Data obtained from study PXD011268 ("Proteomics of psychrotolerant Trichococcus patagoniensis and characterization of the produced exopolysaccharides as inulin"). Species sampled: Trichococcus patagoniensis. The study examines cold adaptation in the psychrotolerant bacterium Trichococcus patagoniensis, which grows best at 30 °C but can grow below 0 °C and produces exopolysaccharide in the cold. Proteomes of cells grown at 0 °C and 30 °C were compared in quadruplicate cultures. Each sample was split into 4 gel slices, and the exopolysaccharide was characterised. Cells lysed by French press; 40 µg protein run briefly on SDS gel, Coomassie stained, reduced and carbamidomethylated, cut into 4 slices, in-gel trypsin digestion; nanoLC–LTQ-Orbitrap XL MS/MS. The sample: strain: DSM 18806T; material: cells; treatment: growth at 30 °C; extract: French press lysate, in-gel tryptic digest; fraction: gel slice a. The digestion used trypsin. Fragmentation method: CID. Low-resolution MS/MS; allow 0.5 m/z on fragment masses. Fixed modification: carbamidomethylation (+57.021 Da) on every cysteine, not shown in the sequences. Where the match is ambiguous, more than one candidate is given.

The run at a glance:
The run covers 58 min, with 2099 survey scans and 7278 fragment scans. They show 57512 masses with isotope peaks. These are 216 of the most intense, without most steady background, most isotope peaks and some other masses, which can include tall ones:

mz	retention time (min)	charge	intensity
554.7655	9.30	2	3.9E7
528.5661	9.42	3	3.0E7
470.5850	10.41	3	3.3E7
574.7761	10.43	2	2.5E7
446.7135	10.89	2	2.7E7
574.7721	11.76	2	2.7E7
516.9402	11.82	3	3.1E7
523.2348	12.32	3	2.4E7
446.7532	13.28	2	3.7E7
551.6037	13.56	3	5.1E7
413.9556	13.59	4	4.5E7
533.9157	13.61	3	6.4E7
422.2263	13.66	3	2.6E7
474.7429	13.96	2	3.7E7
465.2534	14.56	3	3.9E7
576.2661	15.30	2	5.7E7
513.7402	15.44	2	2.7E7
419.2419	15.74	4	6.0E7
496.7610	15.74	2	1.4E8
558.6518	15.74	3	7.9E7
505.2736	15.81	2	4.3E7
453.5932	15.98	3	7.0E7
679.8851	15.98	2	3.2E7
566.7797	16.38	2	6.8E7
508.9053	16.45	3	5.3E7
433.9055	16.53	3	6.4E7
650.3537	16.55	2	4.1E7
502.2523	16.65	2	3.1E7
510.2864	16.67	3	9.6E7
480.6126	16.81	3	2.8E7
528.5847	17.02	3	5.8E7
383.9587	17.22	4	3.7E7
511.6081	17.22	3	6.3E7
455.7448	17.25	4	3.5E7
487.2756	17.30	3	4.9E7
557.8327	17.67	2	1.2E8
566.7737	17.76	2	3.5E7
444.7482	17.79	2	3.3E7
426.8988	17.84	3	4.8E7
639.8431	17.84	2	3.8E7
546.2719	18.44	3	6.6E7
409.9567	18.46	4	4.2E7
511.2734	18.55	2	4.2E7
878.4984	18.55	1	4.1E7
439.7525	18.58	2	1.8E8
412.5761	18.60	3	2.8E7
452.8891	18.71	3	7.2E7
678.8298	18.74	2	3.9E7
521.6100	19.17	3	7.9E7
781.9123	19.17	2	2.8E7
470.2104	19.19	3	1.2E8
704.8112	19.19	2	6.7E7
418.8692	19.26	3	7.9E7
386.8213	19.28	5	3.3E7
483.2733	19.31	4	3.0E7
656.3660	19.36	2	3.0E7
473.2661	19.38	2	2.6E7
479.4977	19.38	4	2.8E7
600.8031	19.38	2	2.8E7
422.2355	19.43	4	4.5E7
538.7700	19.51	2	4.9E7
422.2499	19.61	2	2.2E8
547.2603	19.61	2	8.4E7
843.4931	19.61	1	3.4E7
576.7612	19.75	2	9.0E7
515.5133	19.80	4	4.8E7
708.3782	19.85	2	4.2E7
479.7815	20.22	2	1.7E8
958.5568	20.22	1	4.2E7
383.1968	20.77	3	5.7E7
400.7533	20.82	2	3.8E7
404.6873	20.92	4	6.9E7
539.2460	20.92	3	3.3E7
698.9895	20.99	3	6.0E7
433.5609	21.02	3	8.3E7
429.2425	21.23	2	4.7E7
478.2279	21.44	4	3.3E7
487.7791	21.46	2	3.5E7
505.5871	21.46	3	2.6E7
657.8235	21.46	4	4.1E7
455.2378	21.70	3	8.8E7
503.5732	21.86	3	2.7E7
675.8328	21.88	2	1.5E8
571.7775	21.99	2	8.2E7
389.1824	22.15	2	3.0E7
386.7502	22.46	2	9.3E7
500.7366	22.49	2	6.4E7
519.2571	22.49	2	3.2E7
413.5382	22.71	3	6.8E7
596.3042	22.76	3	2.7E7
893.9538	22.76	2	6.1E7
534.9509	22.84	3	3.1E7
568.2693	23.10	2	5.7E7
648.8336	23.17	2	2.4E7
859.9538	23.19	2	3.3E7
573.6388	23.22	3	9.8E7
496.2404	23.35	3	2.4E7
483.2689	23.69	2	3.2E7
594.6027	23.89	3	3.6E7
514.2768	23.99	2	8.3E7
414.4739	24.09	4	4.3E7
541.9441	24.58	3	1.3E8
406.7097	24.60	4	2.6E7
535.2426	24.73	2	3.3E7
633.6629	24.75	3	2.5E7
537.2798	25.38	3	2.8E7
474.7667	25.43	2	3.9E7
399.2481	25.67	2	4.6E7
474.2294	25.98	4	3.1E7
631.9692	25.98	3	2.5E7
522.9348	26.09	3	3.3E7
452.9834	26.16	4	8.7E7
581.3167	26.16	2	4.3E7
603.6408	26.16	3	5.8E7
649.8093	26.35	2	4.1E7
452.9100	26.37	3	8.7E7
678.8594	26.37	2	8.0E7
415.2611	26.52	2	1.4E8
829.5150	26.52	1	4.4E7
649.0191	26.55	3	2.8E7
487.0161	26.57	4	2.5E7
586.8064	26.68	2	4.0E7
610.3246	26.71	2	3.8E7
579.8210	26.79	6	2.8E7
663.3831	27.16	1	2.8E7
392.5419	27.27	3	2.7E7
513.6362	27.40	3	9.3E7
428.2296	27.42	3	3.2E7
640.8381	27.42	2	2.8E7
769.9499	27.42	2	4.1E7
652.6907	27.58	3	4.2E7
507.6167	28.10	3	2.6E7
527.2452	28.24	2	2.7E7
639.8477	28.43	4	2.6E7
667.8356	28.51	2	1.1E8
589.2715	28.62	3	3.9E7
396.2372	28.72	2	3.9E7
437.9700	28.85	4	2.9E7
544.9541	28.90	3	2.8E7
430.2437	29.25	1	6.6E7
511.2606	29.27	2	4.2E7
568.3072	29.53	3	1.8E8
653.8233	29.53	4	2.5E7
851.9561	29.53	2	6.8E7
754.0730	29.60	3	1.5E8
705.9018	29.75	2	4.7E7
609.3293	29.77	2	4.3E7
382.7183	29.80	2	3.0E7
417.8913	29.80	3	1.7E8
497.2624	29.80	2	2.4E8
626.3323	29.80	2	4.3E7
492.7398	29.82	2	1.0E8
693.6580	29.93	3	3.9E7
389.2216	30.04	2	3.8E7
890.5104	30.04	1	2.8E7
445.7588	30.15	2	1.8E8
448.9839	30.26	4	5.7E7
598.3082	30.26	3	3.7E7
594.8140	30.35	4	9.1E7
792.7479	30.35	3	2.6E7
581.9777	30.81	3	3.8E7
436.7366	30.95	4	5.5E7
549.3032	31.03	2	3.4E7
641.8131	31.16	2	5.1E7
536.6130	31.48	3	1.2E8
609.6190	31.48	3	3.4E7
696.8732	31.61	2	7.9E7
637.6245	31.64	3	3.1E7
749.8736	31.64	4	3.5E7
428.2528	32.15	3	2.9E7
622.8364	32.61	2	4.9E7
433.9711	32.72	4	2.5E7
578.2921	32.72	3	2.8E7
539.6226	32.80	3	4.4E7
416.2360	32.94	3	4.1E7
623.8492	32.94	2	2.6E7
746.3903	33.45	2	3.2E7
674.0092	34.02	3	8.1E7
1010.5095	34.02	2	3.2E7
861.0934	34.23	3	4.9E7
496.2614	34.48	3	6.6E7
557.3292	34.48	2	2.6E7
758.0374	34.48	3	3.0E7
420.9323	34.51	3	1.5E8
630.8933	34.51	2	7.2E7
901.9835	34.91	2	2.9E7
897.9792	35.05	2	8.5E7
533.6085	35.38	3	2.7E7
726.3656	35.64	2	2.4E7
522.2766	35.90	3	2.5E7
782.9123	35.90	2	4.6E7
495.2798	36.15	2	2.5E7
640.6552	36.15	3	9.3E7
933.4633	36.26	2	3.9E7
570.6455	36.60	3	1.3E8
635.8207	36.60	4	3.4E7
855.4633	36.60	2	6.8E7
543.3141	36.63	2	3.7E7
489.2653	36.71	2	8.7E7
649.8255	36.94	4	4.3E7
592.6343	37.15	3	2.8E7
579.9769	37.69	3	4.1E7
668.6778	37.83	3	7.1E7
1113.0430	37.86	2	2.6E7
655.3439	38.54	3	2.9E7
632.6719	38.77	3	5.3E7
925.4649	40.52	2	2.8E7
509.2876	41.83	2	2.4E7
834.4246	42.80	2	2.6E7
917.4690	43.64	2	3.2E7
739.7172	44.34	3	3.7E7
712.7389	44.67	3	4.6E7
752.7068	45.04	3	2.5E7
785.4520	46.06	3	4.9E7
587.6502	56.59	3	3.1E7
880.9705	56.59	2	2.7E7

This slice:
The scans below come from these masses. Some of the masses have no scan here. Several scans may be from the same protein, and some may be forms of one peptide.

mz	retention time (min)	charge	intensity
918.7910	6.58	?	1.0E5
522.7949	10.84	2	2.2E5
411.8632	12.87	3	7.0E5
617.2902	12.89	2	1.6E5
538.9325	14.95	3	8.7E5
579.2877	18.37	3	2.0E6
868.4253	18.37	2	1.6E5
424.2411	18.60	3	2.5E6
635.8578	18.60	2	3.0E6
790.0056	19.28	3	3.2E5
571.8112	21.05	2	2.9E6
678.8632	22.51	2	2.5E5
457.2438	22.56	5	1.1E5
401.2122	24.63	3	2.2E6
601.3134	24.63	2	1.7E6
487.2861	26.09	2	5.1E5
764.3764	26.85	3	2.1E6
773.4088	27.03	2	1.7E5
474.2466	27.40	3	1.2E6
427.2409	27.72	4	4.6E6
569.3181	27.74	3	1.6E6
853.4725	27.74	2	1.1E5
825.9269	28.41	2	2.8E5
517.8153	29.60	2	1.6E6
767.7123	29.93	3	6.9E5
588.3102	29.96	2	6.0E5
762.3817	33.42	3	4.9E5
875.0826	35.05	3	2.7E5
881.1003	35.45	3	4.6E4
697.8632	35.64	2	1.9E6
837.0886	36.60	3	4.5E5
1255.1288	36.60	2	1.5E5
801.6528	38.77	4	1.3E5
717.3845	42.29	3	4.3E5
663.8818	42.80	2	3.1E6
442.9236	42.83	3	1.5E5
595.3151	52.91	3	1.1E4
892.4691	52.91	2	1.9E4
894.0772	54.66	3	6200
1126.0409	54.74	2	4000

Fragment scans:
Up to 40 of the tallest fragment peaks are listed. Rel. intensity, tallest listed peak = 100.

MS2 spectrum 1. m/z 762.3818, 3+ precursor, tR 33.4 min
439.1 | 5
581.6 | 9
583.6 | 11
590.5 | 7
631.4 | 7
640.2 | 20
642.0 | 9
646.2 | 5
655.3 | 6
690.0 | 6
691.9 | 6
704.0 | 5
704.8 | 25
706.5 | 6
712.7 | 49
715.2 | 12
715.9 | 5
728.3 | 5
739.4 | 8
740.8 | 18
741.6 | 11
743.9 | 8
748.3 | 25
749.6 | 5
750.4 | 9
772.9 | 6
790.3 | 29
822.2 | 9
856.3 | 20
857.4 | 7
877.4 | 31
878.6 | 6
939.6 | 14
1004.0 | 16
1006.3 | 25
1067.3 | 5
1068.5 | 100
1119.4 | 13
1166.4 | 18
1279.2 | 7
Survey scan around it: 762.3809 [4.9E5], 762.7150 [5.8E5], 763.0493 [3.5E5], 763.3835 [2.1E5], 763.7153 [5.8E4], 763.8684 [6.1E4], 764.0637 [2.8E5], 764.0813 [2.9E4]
ID: AKDITIVDPNVIESPEREEM - near certain, 99%
From: Peptidoglycan/xylan/chitin deacetylase (PgdA/CDA1 family) (C8U37_10888, A0A2T5IL22)
Fragment assignments:
- 790.3: y6+
- 877.4: y7+
- 439.1: y7++
- 1006.3: y8+
- 1119.4: y9+
- 715.2: y12++
- 772.9: y13++
- 822.2: y14++
- 856.3: b8+
- 1166.4: b11+
- 583.6: b11++
- 640.2: b12++
- 704.8: b13++
- 748.3: b14++
- 939.6: b17++
- 1004.0: b18++
- 1068.5: b19++
- 712.7: b19+++
- 631.4: b12-H2O++
- 739.4: b14-H2O++
- 857.4: b8+ isotope
- 878.6: y7+ isotope

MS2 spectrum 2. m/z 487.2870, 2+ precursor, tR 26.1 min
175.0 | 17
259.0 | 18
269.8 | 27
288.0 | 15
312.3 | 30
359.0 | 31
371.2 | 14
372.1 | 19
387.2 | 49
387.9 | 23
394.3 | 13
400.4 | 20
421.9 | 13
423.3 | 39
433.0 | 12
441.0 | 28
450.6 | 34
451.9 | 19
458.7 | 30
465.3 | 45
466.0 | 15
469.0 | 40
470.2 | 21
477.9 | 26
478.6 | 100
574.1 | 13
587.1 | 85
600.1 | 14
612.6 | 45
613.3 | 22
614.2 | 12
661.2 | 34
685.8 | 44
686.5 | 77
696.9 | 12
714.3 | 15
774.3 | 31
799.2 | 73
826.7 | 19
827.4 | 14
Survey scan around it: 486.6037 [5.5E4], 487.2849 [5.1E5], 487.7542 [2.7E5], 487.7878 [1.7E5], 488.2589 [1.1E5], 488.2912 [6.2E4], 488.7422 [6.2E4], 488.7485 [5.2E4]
ID: SSLVNNVLK - very likely, 85%; else something unlisted - long shot, 15%
From: UvrABC system protein A (uvrA, A0A2T5IMH8)
Fragment assignments:
- 359.0: y3+
- 587.1: y5+
- 686.5: y6+
- 799.2: y7+
- 400.4: y7++
- 175.0: b2+
- 288.0: b3+
- 387.2: b4+
- 714.3: b7+
- 827.4: b8+

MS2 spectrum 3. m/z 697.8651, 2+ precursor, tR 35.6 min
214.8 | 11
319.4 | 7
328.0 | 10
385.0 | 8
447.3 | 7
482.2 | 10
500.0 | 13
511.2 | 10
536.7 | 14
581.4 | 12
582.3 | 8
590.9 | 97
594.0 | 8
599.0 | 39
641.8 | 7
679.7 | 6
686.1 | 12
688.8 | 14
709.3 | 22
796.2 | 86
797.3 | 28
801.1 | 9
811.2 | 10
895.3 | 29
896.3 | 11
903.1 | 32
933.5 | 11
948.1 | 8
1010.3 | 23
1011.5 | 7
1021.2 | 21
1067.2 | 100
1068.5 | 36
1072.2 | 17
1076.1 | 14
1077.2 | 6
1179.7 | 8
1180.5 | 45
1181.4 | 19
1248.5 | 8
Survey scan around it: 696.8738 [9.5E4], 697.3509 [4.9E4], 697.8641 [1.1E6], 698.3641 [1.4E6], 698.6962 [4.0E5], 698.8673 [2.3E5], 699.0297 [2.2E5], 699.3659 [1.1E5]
ID: TLLGDVSDFQTAK - near certain, 99%
From: 3-oxoacyl-[acyl-carrier-protein] reductase (C8U37_10975, A0A2T5IKF3)
Fragment assignments:
- 447.3: y4+
- 594.0: y5+
- 709.3: y6+
- 796.2: y7+
- 895.3: y8+
- 1010.3: y9+
- 1067.2: y10+
- 1180.5: y11+
- 590.9: y11++
- 214.8: b2+
- 328.0: b3+
- 385.0: b4+
- 500.0: b5+
- 599.0: b6+
- 686.1: b7+
- 801.1: b8+
- 948.1: b9+
- 1076.1: b10+
- 1248.5: b12+
- 482.2: b5-H2O+
- 688.8: p-H2O++
- 797.3: y7+ isotope
- 896.3: y8+ isotope
- 1011.5: y9+ isotope
- 1077.2: b10+ isotope
- 1181.4: y11+ isotope

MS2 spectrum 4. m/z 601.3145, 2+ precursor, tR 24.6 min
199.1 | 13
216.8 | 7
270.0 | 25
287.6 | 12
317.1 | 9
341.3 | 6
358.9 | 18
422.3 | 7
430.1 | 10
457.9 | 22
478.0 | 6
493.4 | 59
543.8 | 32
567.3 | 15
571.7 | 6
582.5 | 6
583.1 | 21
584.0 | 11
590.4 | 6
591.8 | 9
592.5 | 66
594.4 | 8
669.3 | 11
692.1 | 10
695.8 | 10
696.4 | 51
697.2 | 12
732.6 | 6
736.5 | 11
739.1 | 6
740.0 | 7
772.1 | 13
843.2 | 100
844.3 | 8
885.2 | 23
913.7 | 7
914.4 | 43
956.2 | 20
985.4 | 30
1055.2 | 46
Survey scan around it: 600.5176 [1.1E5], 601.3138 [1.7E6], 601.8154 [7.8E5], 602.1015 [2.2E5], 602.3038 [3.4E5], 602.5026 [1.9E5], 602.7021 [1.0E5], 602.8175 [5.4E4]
ID: DTAAFEHIAVK - near certain, 99%
From: V/A-type H+-transporting ATPase subunit I (C8U37_101249, A0A2T5IRF8)
Fragment assignments:
- 317.1: y3+
- 430.1: y4+
- 567.3: y5+
- 696.4: y6+
- 843.2: y7+
- 422.3: y7++
- 914.4: y8+
- 457.9: y8++
- 985.4: y9+
- 493.4: y9++
- 543.8: y10++
- 216.8: b2+
- 358.9: b4+
- 772.1: b7+
- 885.2: b8+
- 956.2: b9+
- 1055.2: b10+
- 199.1: b2-H2O+
- 270.0: b3-H2O+
- 478.0: a5+
- 592.5: p-H2O++
- 844.3: y7+ isotope

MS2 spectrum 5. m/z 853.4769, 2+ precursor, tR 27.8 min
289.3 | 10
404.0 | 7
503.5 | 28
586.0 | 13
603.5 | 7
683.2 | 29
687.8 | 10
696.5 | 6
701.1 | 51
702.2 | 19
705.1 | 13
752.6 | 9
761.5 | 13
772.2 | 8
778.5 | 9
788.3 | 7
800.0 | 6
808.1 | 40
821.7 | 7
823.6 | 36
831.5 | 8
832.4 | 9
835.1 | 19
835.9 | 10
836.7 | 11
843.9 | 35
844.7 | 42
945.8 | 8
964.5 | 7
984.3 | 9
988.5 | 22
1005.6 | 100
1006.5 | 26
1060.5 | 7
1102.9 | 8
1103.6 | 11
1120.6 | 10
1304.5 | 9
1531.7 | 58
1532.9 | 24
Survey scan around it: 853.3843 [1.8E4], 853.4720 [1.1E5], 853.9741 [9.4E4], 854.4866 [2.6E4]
ID: LAICKDALVYRVER - near certain, 99%
From: Ribonucleoside-triphosphate reductase class III catalytic subunit (C8U37_11194, A0A2T5IJN1)
Fragment assignments:
- 1005.6: y8+
- 503.5: y8++
- 1120.6: y9+
- 761.5: y12++
- 586.0: b5+
- 701.1: b6+
- 772.2: b7+
- 984.3: b9+
- 1531.7: b13+
- 988.5: y8-NH3+
- 683.2: b6-H2O+
- 705.1: y5-NH3+ or y11++
- 844.7: p-H2O++
- 702.2: b6+ isotope
- 1006.5: y8+ isotope

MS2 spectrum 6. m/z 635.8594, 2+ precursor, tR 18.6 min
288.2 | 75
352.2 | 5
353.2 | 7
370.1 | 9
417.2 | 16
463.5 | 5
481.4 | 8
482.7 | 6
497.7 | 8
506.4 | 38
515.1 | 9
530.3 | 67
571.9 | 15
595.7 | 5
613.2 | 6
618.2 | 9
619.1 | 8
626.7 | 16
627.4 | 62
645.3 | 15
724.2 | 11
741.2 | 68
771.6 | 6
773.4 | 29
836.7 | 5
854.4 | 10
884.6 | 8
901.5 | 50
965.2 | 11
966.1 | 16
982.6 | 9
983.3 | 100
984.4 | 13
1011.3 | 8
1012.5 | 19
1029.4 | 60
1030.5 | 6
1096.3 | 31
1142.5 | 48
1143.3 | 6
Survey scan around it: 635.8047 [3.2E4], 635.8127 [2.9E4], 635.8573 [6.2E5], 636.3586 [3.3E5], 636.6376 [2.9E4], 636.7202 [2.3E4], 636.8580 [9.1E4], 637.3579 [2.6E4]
ID: KLQQQDIELR - near certain, 99%
From: Ribonucleoside-triphosphate reductase class III catalytic subunit (C8U37_11194, A0A2T5IJN1)
Fragment assignments:
- 288.2: y2+
- 417.2: y3+
- 530.3: y4+
- 645.3: y5+
- 773.4: y6+
- 901.5: y7+
- 1029.4: y8+
- 515.1: y8++
- 1142.5: y9+
- 571.9: y9++
- 370.1: b3+
- 741.2: b6+
- 854.4: b7+
- 983.3: b8+
- 1096.3: b9+
- 1012.5: y8-NH3+
- 352.2: b3-H2O+
- 353.2: b3-NH3+
- 481.4: b4-NH3+
- 724.2: b6-NH3+
- 965.2: b8-H2O+
- 626.7: p-H2O++
- 984.4: b8+ isotope
- 1030.5: y8+ isotope
- 1143.3: y9+ isotope

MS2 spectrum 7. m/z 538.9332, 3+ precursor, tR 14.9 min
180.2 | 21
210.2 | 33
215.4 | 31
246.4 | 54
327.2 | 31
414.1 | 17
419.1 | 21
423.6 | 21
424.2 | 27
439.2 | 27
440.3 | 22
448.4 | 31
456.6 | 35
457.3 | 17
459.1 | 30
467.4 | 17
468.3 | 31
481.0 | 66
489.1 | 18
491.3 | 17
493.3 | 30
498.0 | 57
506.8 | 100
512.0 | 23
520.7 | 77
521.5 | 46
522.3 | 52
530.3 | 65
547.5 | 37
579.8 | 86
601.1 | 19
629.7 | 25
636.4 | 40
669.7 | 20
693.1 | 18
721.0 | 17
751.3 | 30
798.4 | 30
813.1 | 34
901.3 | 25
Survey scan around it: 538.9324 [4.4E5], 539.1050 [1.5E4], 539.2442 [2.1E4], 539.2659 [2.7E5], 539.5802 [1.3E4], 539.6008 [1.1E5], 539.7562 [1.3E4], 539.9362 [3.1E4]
ID: GGDQVVVRAENEDAR - near certain, 99%
From: Cyclic-di-AMP phosphodiesterase (C8U37_11363, A0A2T5IIK3)
Fragment assignments:
- 246.4: y2+
- 481.0: y8++
- 530.3: y9++
- 579.8: y10++
- 629.7: y11++
- 751.3: y13++
- 457.3: b5+
- 721.0: b14++
- 439.2: b5-H2O+

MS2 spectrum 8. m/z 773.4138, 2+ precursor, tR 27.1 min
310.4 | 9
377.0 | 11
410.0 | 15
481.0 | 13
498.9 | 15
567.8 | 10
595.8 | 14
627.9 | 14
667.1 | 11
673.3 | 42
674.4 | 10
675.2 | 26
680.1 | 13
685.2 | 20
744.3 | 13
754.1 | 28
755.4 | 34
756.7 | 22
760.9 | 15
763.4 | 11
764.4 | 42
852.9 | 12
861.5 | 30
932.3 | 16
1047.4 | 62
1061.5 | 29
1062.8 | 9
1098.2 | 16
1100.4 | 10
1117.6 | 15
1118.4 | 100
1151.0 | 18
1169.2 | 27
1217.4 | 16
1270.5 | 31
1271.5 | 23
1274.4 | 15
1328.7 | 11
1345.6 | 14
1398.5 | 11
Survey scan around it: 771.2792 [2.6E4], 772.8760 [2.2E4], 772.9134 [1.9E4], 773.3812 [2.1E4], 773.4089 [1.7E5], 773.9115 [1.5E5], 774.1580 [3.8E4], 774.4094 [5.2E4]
ID: TVAGVADASVNLATEK - near certain, 99%
From: Copper-exporting P-type ATPase (C8U37_1256, A0A2T5IAT8)
Fragment assignments:
- 377.0: y3+
- 675.2: y6+
- 932.3: y9+
- 1047.4: y10+
- 1118.4: y11+
- 1217.4: y12+
- 1274.4: y13+
- 1345.6: y14+
- 673.3: y14++
- 498.9: b6+
- 685.2: b8+
- 1098.2: b12+
- 1169.2: b13+
- 1270.5: b14+
- 1100.4: y11-H2O+
- 410.0: b5-H2O+
- 481.0: b6-H2O+
- 667.1: b8-H2O+
- 754.1: b9-H2O+
- 764.4: p-H2O++
- 1271.5: b14+ isotope

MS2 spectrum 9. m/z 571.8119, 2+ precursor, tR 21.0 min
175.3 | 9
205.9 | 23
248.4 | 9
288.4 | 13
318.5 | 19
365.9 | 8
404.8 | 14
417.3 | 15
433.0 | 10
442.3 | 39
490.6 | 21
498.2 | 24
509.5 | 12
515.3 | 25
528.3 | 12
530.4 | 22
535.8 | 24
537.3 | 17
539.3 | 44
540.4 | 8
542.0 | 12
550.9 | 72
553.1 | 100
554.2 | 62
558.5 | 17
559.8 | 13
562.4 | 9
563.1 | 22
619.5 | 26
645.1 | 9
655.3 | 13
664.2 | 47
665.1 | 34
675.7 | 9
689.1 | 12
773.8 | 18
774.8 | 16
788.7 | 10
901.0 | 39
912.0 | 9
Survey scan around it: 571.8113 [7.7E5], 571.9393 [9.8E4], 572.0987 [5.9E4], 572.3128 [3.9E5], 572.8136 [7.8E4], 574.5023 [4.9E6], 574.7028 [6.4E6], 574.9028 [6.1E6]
Against scan 6, the neutral mass is about 128.10 Da lighter. Recurring here: that scan's y2+, y3+, y4+ and y8++.
ID: LQQQDIELR - near certain, 99%
From: Ribonucleoside-triphosphate reductase class III catalytic subunit (C8U37_11194, A0A2T5IJN1)
Fragment assignments:
- 175.3: y1+
- 288.4: y2+
- 417.3: y3+
- 530.4: y4+
- 515.3: y8++
- 498.2: b4+
- 563.1: p-H2O++

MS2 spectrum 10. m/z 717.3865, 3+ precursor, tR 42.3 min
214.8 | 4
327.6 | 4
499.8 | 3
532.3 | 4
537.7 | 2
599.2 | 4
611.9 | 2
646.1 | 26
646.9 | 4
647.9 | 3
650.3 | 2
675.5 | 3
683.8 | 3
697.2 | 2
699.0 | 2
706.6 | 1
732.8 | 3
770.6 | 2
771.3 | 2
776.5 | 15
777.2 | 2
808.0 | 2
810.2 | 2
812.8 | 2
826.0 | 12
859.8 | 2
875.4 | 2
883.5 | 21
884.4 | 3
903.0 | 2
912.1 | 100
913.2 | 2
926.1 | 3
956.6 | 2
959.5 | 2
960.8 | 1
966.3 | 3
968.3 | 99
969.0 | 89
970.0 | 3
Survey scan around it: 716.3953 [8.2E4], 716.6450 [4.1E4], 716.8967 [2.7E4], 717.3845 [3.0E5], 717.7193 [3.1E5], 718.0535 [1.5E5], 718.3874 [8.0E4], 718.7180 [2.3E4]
Against scan 3, the neutral mass is about 755.42 Da heavier. The peaks in common include that scan's b2+ and b6+. Shifted by that mass, divided by the ion's charge: scan 3's y11++ to 968.3 (y18++ here).
ID: TLLGDVSDFQTAKEIVSQAK - near certain, 99%
From: 3-oxoacyl-[acyl-carrier-protein] reductase (C8U37_10975, A0A2T5IKF3)
Fragment assignments:
- 532.3: y5+
- 675.5: y12++
- 732.8: y13++
- 776.5: y14++
- 826.0: y15++
- 883.5: y16++
- 912.1: y17++
- 968.3: y18++
- 646.1: y18+++
- 683.8: y19+++
- 214.8: b2+
- 599.2: b6+
- 959.5: y18-H2O++

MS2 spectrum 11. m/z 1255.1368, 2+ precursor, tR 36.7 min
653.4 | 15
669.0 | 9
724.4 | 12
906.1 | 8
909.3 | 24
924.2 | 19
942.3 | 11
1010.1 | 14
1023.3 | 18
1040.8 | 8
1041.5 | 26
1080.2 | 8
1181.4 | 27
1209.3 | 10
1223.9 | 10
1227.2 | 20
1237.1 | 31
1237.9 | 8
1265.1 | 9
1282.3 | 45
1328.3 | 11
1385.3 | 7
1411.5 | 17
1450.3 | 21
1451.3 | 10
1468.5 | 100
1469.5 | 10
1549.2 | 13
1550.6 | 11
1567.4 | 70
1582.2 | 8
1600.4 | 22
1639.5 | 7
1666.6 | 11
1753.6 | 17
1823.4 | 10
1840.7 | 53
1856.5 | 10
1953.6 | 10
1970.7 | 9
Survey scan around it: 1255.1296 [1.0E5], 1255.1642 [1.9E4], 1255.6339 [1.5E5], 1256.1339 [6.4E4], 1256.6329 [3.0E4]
ID: AGSIINISSVVGETGNTGQANYAASK - near certain, 99%
From: 3-oxoacyl-[acyl-carrier-protein] reductase (C8U37_10975, A0A2T5IKF3)
Fragment assignments:
- 724.4: y7+
- 909.3: y9+
- 1010.1: y10+
- 1181.4: y12+
- 1282.3: y13+
- 1411.5: y14+
- 1468.5: y15+
- 1567.4: y16+
- 1666.6: y17+
- 1753.6: y18+
- 1840.7: y19+
- 1953.6: y20+
- 669.0: b7+
- 942.3: b10+
- 1041.5: b11+
- 1227.2: b13+
- 1328.3: b14+
- 1385.3: b15+
- 1600.4: b17+
- 1856.5: b20+
- 1970.7: b21+
- 1550.6: y16-NH3+
- 924.2: b10-H2O+
- 1023.3: b11-H2O+
- 1080.2: b12-H2O+
- 1209.3: b13-H2O+
- 1639.5: b18-H2O+
- 1469.5: y15+ isotope

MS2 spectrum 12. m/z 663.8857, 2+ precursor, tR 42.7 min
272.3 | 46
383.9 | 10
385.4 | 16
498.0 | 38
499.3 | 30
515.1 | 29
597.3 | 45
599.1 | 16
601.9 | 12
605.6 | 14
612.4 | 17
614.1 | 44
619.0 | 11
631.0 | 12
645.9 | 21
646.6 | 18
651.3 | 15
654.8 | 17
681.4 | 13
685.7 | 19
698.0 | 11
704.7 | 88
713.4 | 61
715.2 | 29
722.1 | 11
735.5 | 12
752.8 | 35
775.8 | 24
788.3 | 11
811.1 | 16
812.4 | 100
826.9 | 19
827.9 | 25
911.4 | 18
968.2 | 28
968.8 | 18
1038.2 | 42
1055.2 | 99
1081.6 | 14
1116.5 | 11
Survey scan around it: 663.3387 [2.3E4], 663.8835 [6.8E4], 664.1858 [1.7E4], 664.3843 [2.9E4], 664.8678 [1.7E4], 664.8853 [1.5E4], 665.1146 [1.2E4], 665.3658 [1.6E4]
ID: MNLGVVTLNIPR - near certain, 99%
From: Ribonucleoside-triphosphate reductase class III catalytic subunit (C8U37_11194, A0A2T5IJN1)
Fragment assignments:
- 272.3: y2+
- 385.4: y3+
- 499.3: y4+
- 612.4: y5+
- 713.4: y6+
- 812.4: y7+
- 911.4: y8+
- 1081.6: y10+
- 515.1: b5+
- 614.1: b6+
- 715.2: b7+
- 597.3: b6-NH3+
- 654.8: p-H2O++

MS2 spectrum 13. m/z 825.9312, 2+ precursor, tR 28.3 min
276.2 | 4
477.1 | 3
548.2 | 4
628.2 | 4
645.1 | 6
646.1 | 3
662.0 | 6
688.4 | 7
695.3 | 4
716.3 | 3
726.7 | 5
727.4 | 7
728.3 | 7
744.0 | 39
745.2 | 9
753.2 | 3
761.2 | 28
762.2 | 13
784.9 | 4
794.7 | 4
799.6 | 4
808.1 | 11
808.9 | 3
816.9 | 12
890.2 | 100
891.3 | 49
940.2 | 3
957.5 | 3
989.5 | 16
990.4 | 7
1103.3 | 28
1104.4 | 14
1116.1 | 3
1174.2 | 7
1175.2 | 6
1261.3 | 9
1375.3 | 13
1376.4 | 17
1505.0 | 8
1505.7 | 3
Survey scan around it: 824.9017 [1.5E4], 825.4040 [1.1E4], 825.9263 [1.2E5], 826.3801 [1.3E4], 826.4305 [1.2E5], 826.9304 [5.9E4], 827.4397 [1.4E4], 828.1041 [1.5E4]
ID: FQNSANVPVDYVAVK - near certain, 99%
From: Rqc2 homolog RqcH (rqcH, A0A2T5IL44)
Fragment assignments:
- 890.2: y8+
- 989.5: y9+
- 1103.3: y10+
- 1174.2: y11+
- 1261.3: y12+
- 1375.3: y13+
- 688.4: y13++
- 477.1: b4+
- 548.2: b5+
- 662.0: b6+
- 761.2: b7+
- 645.1: b6-NH3+
- 744.0: b7-NH3+
- 940.2: b9-NH3+
- 816.9: p-H2O++
- 646.1: b6-NH3+ isotope
- 745.2: b7-NH3+ isotope
- 762.2: b7+ isotope
- 891.3: y8+ isotope
- 990.4: y9+ isotope
- 1104.4: y10+ isotope
- 1175.2: y11+ isotope

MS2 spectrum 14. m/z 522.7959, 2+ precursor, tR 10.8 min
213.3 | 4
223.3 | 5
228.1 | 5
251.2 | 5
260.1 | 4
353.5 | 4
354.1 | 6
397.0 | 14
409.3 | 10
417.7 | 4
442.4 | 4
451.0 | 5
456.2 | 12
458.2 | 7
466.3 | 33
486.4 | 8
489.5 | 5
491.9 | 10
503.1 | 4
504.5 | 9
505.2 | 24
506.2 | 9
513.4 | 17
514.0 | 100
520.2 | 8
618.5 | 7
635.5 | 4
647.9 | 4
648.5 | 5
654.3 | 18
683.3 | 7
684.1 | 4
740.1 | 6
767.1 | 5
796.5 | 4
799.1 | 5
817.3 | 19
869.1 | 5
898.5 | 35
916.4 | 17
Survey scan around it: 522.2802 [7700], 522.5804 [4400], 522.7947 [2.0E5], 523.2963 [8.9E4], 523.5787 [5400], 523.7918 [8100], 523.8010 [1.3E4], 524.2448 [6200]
ID: LNYEKHLK - near certain, 99%
From: Ribonucleoside-triphosphate reductase class III catalytic subunit (C8U37_11194, A0A2T5IJN1)
Fragment assignments:
- 260.1: y2+
- 397.0: y3+
- 654.3: y5+
- 817.3: y6+
- 409.3: y6++
- 466.3: y7++
- 228.1: b2+
- 520.2: b4+
- 648.5: b5+
- 898.5: b7+
- 503.1: b4-NH3+
- 514.0: p-H2O++

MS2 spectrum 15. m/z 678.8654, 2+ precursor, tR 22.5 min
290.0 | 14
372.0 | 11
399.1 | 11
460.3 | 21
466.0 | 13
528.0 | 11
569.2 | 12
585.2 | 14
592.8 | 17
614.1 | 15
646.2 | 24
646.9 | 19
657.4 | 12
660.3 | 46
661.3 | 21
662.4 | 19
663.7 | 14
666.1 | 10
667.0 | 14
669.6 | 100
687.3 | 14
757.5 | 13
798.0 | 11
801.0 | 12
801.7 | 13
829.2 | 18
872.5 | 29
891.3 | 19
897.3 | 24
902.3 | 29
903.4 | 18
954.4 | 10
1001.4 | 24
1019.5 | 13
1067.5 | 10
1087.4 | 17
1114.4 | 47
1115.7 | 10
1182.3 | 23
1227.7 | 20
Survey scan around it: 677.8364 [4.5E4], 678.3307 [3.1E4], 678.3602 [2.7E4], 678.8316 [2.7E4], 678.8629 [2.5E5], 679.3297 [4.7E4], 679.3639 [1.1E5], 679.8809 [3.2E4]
ID: TAQAIANQVGIDR - near certain, 99%
From: Copper-exporting P-type ATPase (C8U37_1256, A0A2T5IAT8)
Fragment assignments:
- 290.0: y2+
- 460.3: y4+
- 687.3: y6+
- 872.5: y8+
- 592.8: y11++
- 372.0: b4+
- 897.3: b9+
- 954.4: b10+
- 1067.5: b11+
- 669.6: p-H2O++

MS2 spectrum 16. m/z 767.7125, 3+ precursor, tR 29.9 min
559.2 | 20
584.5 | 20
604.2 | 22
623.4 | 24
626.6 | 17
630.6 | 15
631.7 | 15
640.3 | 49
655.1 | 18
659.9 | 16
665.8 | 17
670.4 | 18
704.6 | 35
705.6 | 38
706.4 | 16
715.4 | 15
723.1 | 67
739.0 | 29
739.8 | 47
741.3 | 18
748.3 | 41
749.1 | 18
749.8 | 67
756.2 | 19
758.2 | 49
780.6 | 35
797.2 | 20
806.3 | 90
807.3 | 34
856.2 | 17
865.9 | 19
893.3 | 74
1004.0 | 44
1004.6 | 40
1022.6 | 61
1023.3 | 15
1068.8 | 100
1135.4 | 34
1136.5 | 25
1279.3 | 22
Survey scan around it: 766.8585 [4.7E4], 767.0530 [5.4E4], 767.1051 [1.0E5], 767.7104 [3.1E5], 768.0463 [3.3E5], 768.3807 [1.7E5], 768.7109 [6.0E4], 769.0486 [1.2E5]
Compared with scan 1, the neutral mass is about 15.99 Da heavier. Recurring here: that scan's b12++, b14++, b18++ and b19++. Moved by the same mass, divided by the ion's charge: scan 1's y6+ to 806.3, y7+ to 893.3, y8+ to 1022.6, y9+ to 1135.4, y12++ to 723.1.
ID: AKDITIVDPNVIESPEREEM(ox) - very likely, 90%
From: Peptidoglycan/xylan/chitin deacetylase (PgdA/CDA1 family) (C8U37_10888, A0A2T5IL22)
Fragment assignments:
- 806.3: y6+
- 893.3: y7+
- 1022.6: y8+
- 1135.4: y9+
- 723.1: y12++
- 780.6: y13++
- 741.3: b7+
- 640.3: b12++
- 748.3: b14++
- 797.2: b15++
- 1004.0: b18++
- 1068.8: b19++
- 665.8: y11-H2O++
- 807.3: y6+ isotope
- 1136.5: y9+ isotope

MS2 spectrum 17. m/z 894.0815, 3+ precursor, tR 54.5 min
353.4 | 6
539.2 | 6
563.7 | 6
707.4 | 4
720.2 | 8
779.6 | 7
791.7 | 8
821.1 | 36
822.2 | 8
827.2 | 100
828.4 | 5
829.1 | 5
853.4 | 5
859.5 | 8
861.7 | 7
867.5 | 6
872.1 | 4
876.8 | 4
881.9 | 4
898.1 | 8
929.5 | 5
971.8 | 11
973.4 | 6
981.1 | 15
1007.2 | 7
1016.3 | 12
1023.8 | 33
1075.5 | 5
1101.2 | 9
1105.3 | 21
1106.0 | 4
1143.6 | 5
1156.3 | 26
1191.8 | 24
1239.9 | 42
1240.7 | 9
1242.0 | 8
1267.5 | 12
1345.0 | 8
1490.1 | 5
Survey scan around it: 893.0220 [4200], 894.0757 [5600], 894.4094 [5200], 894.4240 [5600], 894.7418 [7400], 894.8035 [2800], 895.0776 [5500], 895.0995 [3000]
ID: SNPATYTSVFDDMRDLFASTNEAK - very likely, 90%
From: UvrABC system protein A (uvrA, A0A2T5IMH8)
Fragment assignments:
- 720.2: y7+
- 867.5: y8+
- 973.4: y17++
- 1023.8: y18++
- 1105.3: y19++
- 1156.3: y20++
- 1191.8: y21++
- 1239.9: y22++
- 827.2: y22+++
- 981.1: b17++
- 1016.3: b18++
- 1267.5: b23++
- 821.1: y22-H2O+++
- 859.5: y23-H2O+++ or y23-NH3+++

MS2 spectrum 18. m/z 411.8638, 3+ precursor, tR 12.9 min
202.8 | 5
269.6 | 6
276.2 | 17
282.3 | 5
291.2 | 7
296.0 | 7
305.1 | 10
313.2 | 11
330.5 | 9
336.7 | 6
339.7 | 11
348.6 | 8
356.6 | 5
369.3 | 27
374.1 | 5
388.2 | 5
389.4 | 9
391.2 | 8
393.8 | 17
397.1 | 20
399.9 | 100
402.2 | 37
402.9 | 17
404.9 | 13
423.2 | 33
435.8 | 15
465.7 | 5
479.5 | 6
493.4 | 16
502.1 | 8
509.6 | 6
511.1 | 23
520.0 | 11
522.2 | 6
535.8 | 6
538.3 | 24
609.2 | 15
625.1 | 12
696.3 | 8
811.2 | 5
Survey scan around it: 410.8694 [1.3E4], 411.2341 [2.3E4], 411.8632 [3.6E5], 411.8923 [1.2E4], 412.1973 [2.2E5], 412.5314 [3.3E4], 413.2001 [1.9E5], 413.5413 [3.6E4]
ID: YKETSSDFTR - near certain, 99%
From: UvrABC system protein A (uvrA, A0A2T5IMH8)
Fragment assignments:
- 276.2: y2+
- 423.2: y3+
- 538.3: y4+
- 313.2: y5++
- 356.6: y6++
- 535.8: y9++
- 522.2: b4+
- 609.2: b5+
- 305.1: b5++
- 696.3: b6+
- 348.6: b6++
- 811.2: b7+
- 339.7: b6-H2O++
- 397.1: b7-H2O++

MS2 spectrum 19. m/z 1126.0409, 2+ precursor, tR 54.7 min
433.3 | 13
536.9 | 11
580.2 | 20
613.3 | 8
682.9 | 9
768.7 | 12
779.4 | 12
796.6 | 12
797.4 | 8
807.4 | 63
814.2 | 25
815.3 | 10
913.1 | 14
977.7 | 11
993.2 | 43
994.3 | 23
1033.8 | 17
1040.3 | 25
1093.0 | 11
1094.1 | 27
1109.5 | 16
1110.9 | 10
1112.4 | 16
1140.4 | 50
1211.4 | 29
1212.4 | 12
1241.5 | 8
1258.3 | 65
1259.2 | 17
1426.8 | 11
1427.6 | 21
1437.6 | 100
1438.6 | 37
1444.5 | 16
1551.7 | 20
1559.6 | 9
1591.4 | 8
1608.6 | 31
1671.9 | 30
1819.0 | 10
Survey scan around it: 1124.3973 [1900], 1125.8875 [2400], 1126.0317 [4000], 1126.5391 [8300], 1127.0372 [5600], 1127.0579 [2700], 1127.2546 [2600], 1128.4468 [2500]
ID: IALESEGNPEAFWNIFEER - near certain, 99%
From: Ribonucleoside-triphosphate reductase class III catalytic subunit (C8U37_11194, A0A2T5IJN1)
Fragment assignments:
- 433.3: y3+
- 580.2: y4+
- 807.4: y6+
- 993.2: y7+
- 1140.4: y8+
- 1211.4: y9+
- 1437.6: y11+
- 1551.7: y12+
- 1608.6: y13+
- 913.1: y15++
- 977.7: y16++
- 1033.8: y17++
- 814.2: b8+
- 1040.3: b10+
- 1258.3: b12+
- 1444.5: b13+
- 1671.9: b15+
- 1819.0: b16+
- 1241.5: b12-NH3+
- 1427.6: b13-NH3+
- 815.3: b8+ isotope
- 994.3: y7+ isotope
- 1212.4: y9+ isotope
- 1259.2: b12+ isotope
- 1438.6: y11+ isotope

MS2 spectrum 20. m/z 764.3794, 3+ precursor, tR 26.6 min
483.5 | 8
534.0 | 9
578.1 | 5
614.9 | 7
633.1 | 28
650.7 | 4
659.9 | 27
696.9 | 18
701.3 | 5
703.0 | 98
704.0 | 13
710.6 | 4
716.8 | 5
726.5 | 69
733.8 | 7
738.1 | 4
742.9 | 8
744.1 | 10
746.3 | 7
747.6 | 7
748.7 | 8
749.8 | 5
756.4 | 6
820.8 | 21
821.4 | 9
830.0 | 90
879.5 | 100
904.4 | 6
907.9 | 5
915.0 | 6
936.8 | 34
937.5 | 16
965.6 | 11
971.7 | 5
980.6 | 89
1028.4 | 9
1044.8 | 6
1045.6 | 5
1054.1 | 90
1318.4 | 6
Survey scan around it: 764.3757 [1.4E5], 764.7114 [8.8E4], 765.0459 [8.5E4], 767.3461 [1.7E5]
ID: none found

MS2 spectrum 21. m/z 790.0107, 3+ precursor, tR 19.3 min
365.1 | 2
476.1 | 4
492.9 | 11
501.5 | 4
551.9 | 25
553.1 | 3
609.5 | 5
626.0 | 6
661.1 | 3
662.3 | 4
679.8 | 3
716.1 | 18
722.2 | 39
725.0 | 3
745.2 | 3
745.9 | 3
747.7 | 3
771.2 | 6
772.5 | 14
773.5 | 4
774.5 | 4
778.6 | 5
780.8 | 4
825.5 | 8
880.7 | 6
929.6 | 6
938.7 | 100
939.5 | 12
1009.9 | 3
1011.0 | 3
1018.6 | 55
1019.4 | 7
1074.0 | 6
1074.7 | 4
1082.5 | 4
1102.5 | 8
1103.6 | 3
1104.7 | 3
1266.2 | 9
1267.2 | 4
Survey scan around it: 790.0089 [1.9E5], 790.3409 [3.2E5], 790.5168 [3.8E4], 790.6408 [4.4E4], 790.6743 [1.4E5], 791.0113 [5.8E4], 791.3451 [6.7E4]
ID: GFQCPECGNTDPQTCDVVKR - very likely, 90%
From: Ribonucleoside-triphosphate reductase class III catalytic subunit (C8U37_11194, A0A2T5IJN1)
Fragment assignments:
- 1102.5: y9+
- 551.9: y9++
- 609.5: y10++
- 745.2: y13++
- 825.5: y14++
- 938.7: y16++
- 1018.6: y17++
- 1082.5: y18++
- 722.2: y18+++
- 492.9: b4+
- 1266.2: b11+
- 476.1: b4-NH3+
- 1103.6: y9+ isotope
- 1267.2: b11+ isotope

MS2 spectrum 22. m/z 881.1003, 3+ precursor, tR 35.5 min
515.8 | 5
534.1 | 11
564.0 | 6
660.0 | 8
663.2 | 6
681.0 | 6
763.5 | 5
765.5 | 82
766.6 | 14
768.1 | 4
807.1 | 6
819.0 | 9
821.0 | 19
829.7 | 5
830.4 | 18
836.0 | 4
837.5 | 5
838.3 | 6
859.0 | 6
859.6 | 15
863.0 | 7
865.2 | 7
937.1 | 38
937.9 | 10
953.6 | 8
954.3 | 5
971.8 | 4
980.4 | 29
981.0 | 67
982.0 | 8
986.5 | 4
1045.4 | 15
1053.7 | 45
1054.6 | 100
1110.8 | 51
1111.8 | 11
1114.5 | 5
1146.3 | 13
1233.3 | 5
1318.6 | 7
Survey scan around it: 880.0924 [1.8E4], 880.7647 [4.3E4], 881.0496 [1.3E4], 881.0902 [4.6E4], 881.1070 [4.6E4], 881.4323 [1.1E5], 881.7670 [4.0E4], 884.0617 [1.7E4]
ID: no reliable match

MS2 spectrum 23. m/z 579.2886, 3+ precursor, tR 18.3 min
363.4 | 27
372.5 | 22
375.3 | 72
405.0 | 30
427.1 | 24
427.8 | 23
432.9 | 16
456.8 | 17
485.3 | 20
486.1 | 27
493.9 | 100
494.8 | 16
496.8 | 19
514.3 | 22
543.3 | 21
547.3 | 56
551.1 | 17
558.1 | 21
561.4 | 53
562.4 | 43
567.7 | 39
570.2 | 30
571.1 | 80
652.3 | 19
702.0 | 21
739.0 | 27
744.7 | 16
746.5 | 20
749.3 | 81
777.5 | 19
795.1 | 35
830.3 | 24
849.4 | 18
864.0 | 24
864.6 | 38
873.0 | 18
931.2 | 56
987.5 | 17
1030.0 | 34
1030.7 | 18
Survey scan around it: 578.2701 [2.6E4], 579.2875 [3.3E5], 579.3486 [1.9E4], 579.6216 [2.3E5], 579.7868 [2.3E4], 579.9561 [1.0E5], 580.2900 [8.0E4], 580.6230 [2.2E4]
ID: KGTNLETQDPNYDIK - near certain, 99%
From: Ribonucleoside-triphosphate reductase class III catalytic subunit (C8U37_11194, A0A2T5IJN1)
Fragment assignments:
- 375.3: y3+
- 652.3: y5+
- 749.3: y6+
- 864.6: y7+
- 432.9: y7++
- 496.8: y8++
- 547.3: y9++
- 514.3: b5+
- 987.5: b9+
- 739.0: b13++
- 427.8: b8-H2O++
- 485.3: b9-H2O++

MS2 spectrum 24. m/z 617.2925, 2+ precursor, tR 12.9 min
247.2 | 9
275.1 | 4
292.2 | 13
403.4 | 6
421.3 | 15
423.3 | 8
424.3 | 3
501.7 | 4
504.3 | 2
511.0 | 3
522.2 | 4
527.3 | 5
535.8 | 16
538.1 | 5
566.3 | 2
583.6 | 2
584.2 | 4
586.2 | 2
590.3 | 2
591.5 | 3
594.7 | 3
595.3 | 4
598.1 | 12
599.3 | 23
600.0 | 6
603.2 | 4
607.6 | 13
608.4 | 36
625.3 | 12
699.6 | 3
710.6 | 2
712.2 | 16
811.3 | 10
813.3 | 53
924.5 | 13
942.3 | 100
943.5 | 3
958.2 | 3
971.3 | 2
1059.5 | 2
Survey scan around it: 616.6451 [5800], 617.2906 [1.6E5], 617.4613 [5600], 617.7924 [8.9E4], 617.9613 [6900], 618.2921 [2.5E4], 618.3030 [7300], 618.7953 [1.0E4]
The same neutral mass as scan 18, at another charge and at about the same time. The peaks in common include scan 18's b4+, b7+, y3+, y4+ and y9++.
ID: YKETSSDFTR - near certain, 99%
From: UvrABC system protein A (uvrA, A0A2T5IMH8)
Fragment assignments:
- 423.3: y3+
- 538.1: y4+
- 625.3: y5+
- 712.2: y6+
- 813.3: y7+
- 942.3: y8+
- 535.8: y9++
- 292.2: b2+
- 421.3: b3+
- 522.2: b4+
- 811.3: b7+
- 958.2: b8+
- 1059.5: b9+
- 924.5: y8-H2O+
- 275.1: b2-NH3+
- 504.3: b4-H2O+
- 608.4: p-H2O++
- 424.3: y3+ isotope

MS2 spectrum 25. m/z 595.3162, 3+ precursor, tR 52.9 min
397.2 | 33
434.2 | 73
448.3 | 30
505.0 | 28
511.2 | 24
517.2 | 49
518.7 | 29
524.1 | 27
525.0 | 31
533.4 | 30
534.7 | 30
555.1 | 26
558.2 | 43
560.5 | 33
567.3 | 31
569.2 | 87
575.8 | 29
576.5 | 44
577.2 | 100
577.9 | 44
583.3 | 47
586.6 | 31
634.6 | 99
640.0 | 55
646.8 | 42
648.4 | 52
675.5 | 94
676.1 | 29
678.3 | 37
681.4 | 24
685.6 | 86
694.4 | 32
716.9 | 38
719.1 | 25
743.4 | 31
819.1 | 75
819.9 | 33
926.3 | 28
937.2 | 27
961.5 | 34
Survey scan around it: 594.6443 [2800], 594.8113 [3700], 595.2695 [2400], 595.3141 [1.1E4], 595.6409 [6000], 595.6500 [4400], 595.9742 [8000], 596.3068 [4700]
ID: EGLDPDELLLLAASAEK - very likely, 90%
From: Copper-exporting P-type ATPase (C8U37_1256, A0A2T5IAT8)
Fragment assignments:
- 434.2: y4+
- 505.0: y5+
- 576.5: y6+
- 685.6: y13++
- 743.4: y14++
- 676.1: b13++

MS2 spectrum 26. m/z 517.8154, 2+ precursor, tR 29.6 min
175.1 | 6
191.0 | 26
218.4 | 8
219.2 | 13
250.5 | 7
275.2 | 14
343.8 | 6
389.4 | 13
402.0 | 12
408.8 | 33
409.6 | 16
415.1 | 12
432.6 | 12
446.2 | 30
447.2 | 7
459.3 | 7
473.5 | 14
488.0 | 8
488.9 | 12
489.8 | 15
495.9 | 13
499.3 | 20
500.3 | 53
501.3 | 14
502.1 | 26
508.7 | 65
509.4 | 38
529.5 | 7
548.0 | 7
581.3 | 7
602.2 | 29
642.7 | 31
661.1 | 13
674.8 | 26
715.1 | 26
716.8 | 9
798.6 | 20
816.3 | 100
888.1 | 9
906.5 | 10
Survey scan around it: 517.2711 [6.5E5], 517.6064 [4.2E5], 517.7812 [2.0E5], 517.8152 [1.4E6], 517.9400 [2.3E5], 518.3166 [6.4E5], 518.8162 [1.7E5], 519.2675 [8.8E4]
ID: AFTLDIVKK - near certain, 99%
From: Ribonucleoside-triphosphate reductase class III catalytic subunit (C8U37_11194, A0A2T5IJN1)
Fragment assignments:
- 275.2: y2+
- 602.2: y5+
- 715.1: y6+
- 816.3: y7+
- 408.8: y7++
- 548.0: b5+
- 661.1: b6+
- 415.1: b4-H2O+
- 191.0: a2+
- 508.7: p-H2O++

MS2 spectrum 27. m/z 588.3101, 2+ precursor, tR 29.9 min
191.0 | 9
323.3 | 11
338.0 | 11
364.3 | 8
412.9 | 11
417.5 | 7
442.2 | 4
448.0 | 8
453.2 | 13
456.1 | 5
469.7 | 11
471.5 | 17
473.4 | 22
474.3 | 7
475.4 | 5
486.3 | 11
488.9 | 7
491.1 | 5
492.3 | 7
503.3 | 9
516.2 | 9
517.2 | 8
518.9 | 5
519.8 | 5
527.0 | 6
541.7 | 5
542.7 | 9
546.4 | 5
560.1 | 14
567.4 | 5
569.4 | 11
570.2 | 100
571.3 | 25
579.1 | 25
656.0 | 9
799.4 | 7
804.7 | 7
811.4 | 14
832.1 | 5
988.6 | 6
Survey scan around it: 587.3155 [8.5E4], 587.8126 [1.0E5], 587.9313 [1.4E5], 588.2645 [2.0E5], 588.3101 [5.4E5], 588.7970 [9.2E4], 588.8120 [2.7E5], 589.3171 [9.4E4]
ID: not identified

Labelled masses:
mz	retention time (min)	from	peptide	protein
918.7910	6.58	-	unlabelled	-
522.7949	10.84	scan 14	LNYEKHLK	Ribonucleoside-triphosphate reductase class III catalytic subunit (A0A2T5IJN1)
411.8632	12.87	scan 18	YKETSSDFTR	uvrA
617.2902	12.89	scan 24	YKETSSDFTR	uvrA
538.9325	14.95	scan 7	GGDQVVVRAENEDAR	Cyclic-di-AMP phosphodiesterase (A0A2T5IIK3)
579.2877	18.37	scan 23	KGTNLETQDPNYDIK	Ribonucleoside-triphosphate reductase class III catalytic subunit (A0A2T5IJN1)
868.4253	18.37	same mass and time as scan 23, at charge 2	KGTNLETQDPNYDIK	Ribonucleoside-triphosphate reductase class III catalytic subunit (A0A2T5IJN1)
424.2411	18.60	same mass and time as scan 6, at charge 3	KLQQQDIELR	Ribonucleoside-triphosphate reductase class III catalytic subunit (A0A2T5IJN1)
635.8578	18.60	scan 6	KLQQQDIELR	Ribonucleoside-triphosphate reductase class III catalytic subunit (A0A2T5IJN1)
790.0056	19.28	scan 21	GFQCPECGNTDPQTCDVVKR	Ribonucleoside-triphosphate reductase class III catalytic subunit (A0A2T5IJN1)
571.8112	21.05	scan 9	LQQQDIELR	Ribonucleoside-triphosphate reductase class III catalytic subunit (A0A2T5IJN1)
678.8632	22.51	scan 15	TAQAIANQVGIDR	Copper-exporting P-type ATPase (A0A2T5IAT8)
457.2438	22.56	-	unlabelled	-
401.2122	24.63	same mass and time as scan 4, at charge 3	DTAAFEHIAVK	V/A-type H+-transporting ATPase subunit I (A0A2T5IRF8)
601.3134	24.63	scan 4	DTAAFEHIAVK	V/A-type H+-transporting ATPase subunit I (A0A2T5IRF8)
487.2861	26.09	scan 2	SSLVNNVLK	uvrA
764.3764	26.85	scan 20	unlabelled	-
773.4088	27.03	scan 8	TVAGVADASVNLATEK	Copper-exporting P-type ATPase (A0A2T5IAT8)
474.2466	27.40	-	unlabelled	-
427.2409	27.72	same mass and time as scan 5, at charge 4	LAICKDALVYRVER	Ribonucleoside-triphosphate reductase class III catalytic subunit (A0A2T5IJN1)
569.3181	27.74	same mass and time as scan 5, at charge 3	LAICKDALVYRVER	Ribonucleoside-triphosphate reductase class III catalytic subunit (A0A2T5IJN1)
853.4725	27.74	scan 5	LAICKDALVYRVER	Ribonucleoside-triphosphate reductase class III catalytic subunit (A0A2T5IJN1)
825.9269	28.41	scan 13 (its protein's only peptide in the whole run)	FQNSANVPVDYVAVK	rqcH (rests on one peptide)
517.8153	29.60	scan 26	AFTLDIVKK	Ribonucleoside-triphosphate reductase class III catalytic subunit (A0A2T5IJN1)
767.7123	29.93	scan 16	AKDITIVDPNVIESPEREEM(ox)	Peptidoglycan/xylan/chitin deacetylase (PgdA/CDA1 family) (A0A2T5IL22)
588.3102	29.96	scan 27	unlabelled	-
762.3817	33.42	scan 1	AKDITIVDPNVIESPEREEM	Peptidoglycan/xylan/chitin deacetylase (PgdA/CDA1 family) (A0A2T5IL22)
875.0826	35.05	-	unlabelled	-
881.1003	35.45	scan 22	unlabelled	-
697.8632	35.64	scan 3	TLLGDVSDFQTAK	3-oxoacyl-[acyl-carrier-protein] reductase (A0A2T5IKF3)
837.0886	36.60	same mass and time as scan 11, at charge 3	AGSIINISSVVGETGNTGQANYAASK	3-oxoacyl-[acyl-carrier-protein] reductase (A0A2T5IKF3)
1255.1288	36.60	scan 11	AGSIINISSVVGETGNTGQANYAASK	3-oxoacyl-[acyl-carrier-protein] reductase (A0A2T5IKF3)
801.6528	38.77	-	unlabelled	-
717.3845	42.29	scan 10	TLLGDVSDFQTAKEIVSQAK	3-oxoacyl-[acyl-carrier-protein] reductase (A0A2T5IKF3)
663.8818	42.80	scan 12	MNLGVVTLNIPR	Ribonucleoside-triphosphate reductase class III catalytic subunit (A0A2T5IJN1)
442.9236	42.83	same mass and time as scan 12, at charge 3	MNLGVVTLNIPR	Ribonucleoside-triphosphate reductase class III catalytic subunit (A0A2T5IJN1)
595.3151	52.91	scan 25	EGLDPDELLLLAASAEK	Copper-exporting P-type ATPase (A0A2T5IAT8)
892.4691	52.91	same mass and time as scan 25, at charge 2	EGLDPDELLLLAASAEK	Copper-exporting P-type ATPase (A0A2T5IAT8)
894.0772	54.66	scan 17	SNPATYTSVFDDMRDLFASTNEAK	uvrA
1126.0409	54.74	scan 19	IALESEGNPEAFWNIFEER	Ribonucleoside-triphosphate reductase class III catalytic subunit (A0A2T5IJN1)

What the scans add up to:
- Scans 2, 17, 18 and 24: 3 peptides of UvrABC system protein A (uvrA, A0A2T5IMH8). These scans cover residues 385-394, 646-654 and 697-720 of its 949 residues.
- Scans 3, 10 and 11: 3 peptides of 3-oxoacyl-[acyl-carrier-protein] reductase (C8U37_10975, A0A2T5IKF3). These scans cover residues 57-76 and 132-157 of its 243 residues.
- Scans 5, 6, 9, 12, 14, 19, 21, 23 and 26: 9 peptides of Ribonucleoside-triphosphate reductase class III catalytic subunit (C8U37_11194, A0A2T5IJN1). These scans cover residues 119-128, 263-270, 363-377, 431-475, 541-549 and 685-704 of its 740 residues.
- Scans 8, 15 and 25: 3 peptides of Copper-exporting P-type ATPase (C8U37_1256, A0A2T5IAT8). These scans cover residues 96-111, 524-540 and 663-675 of its 821 residues.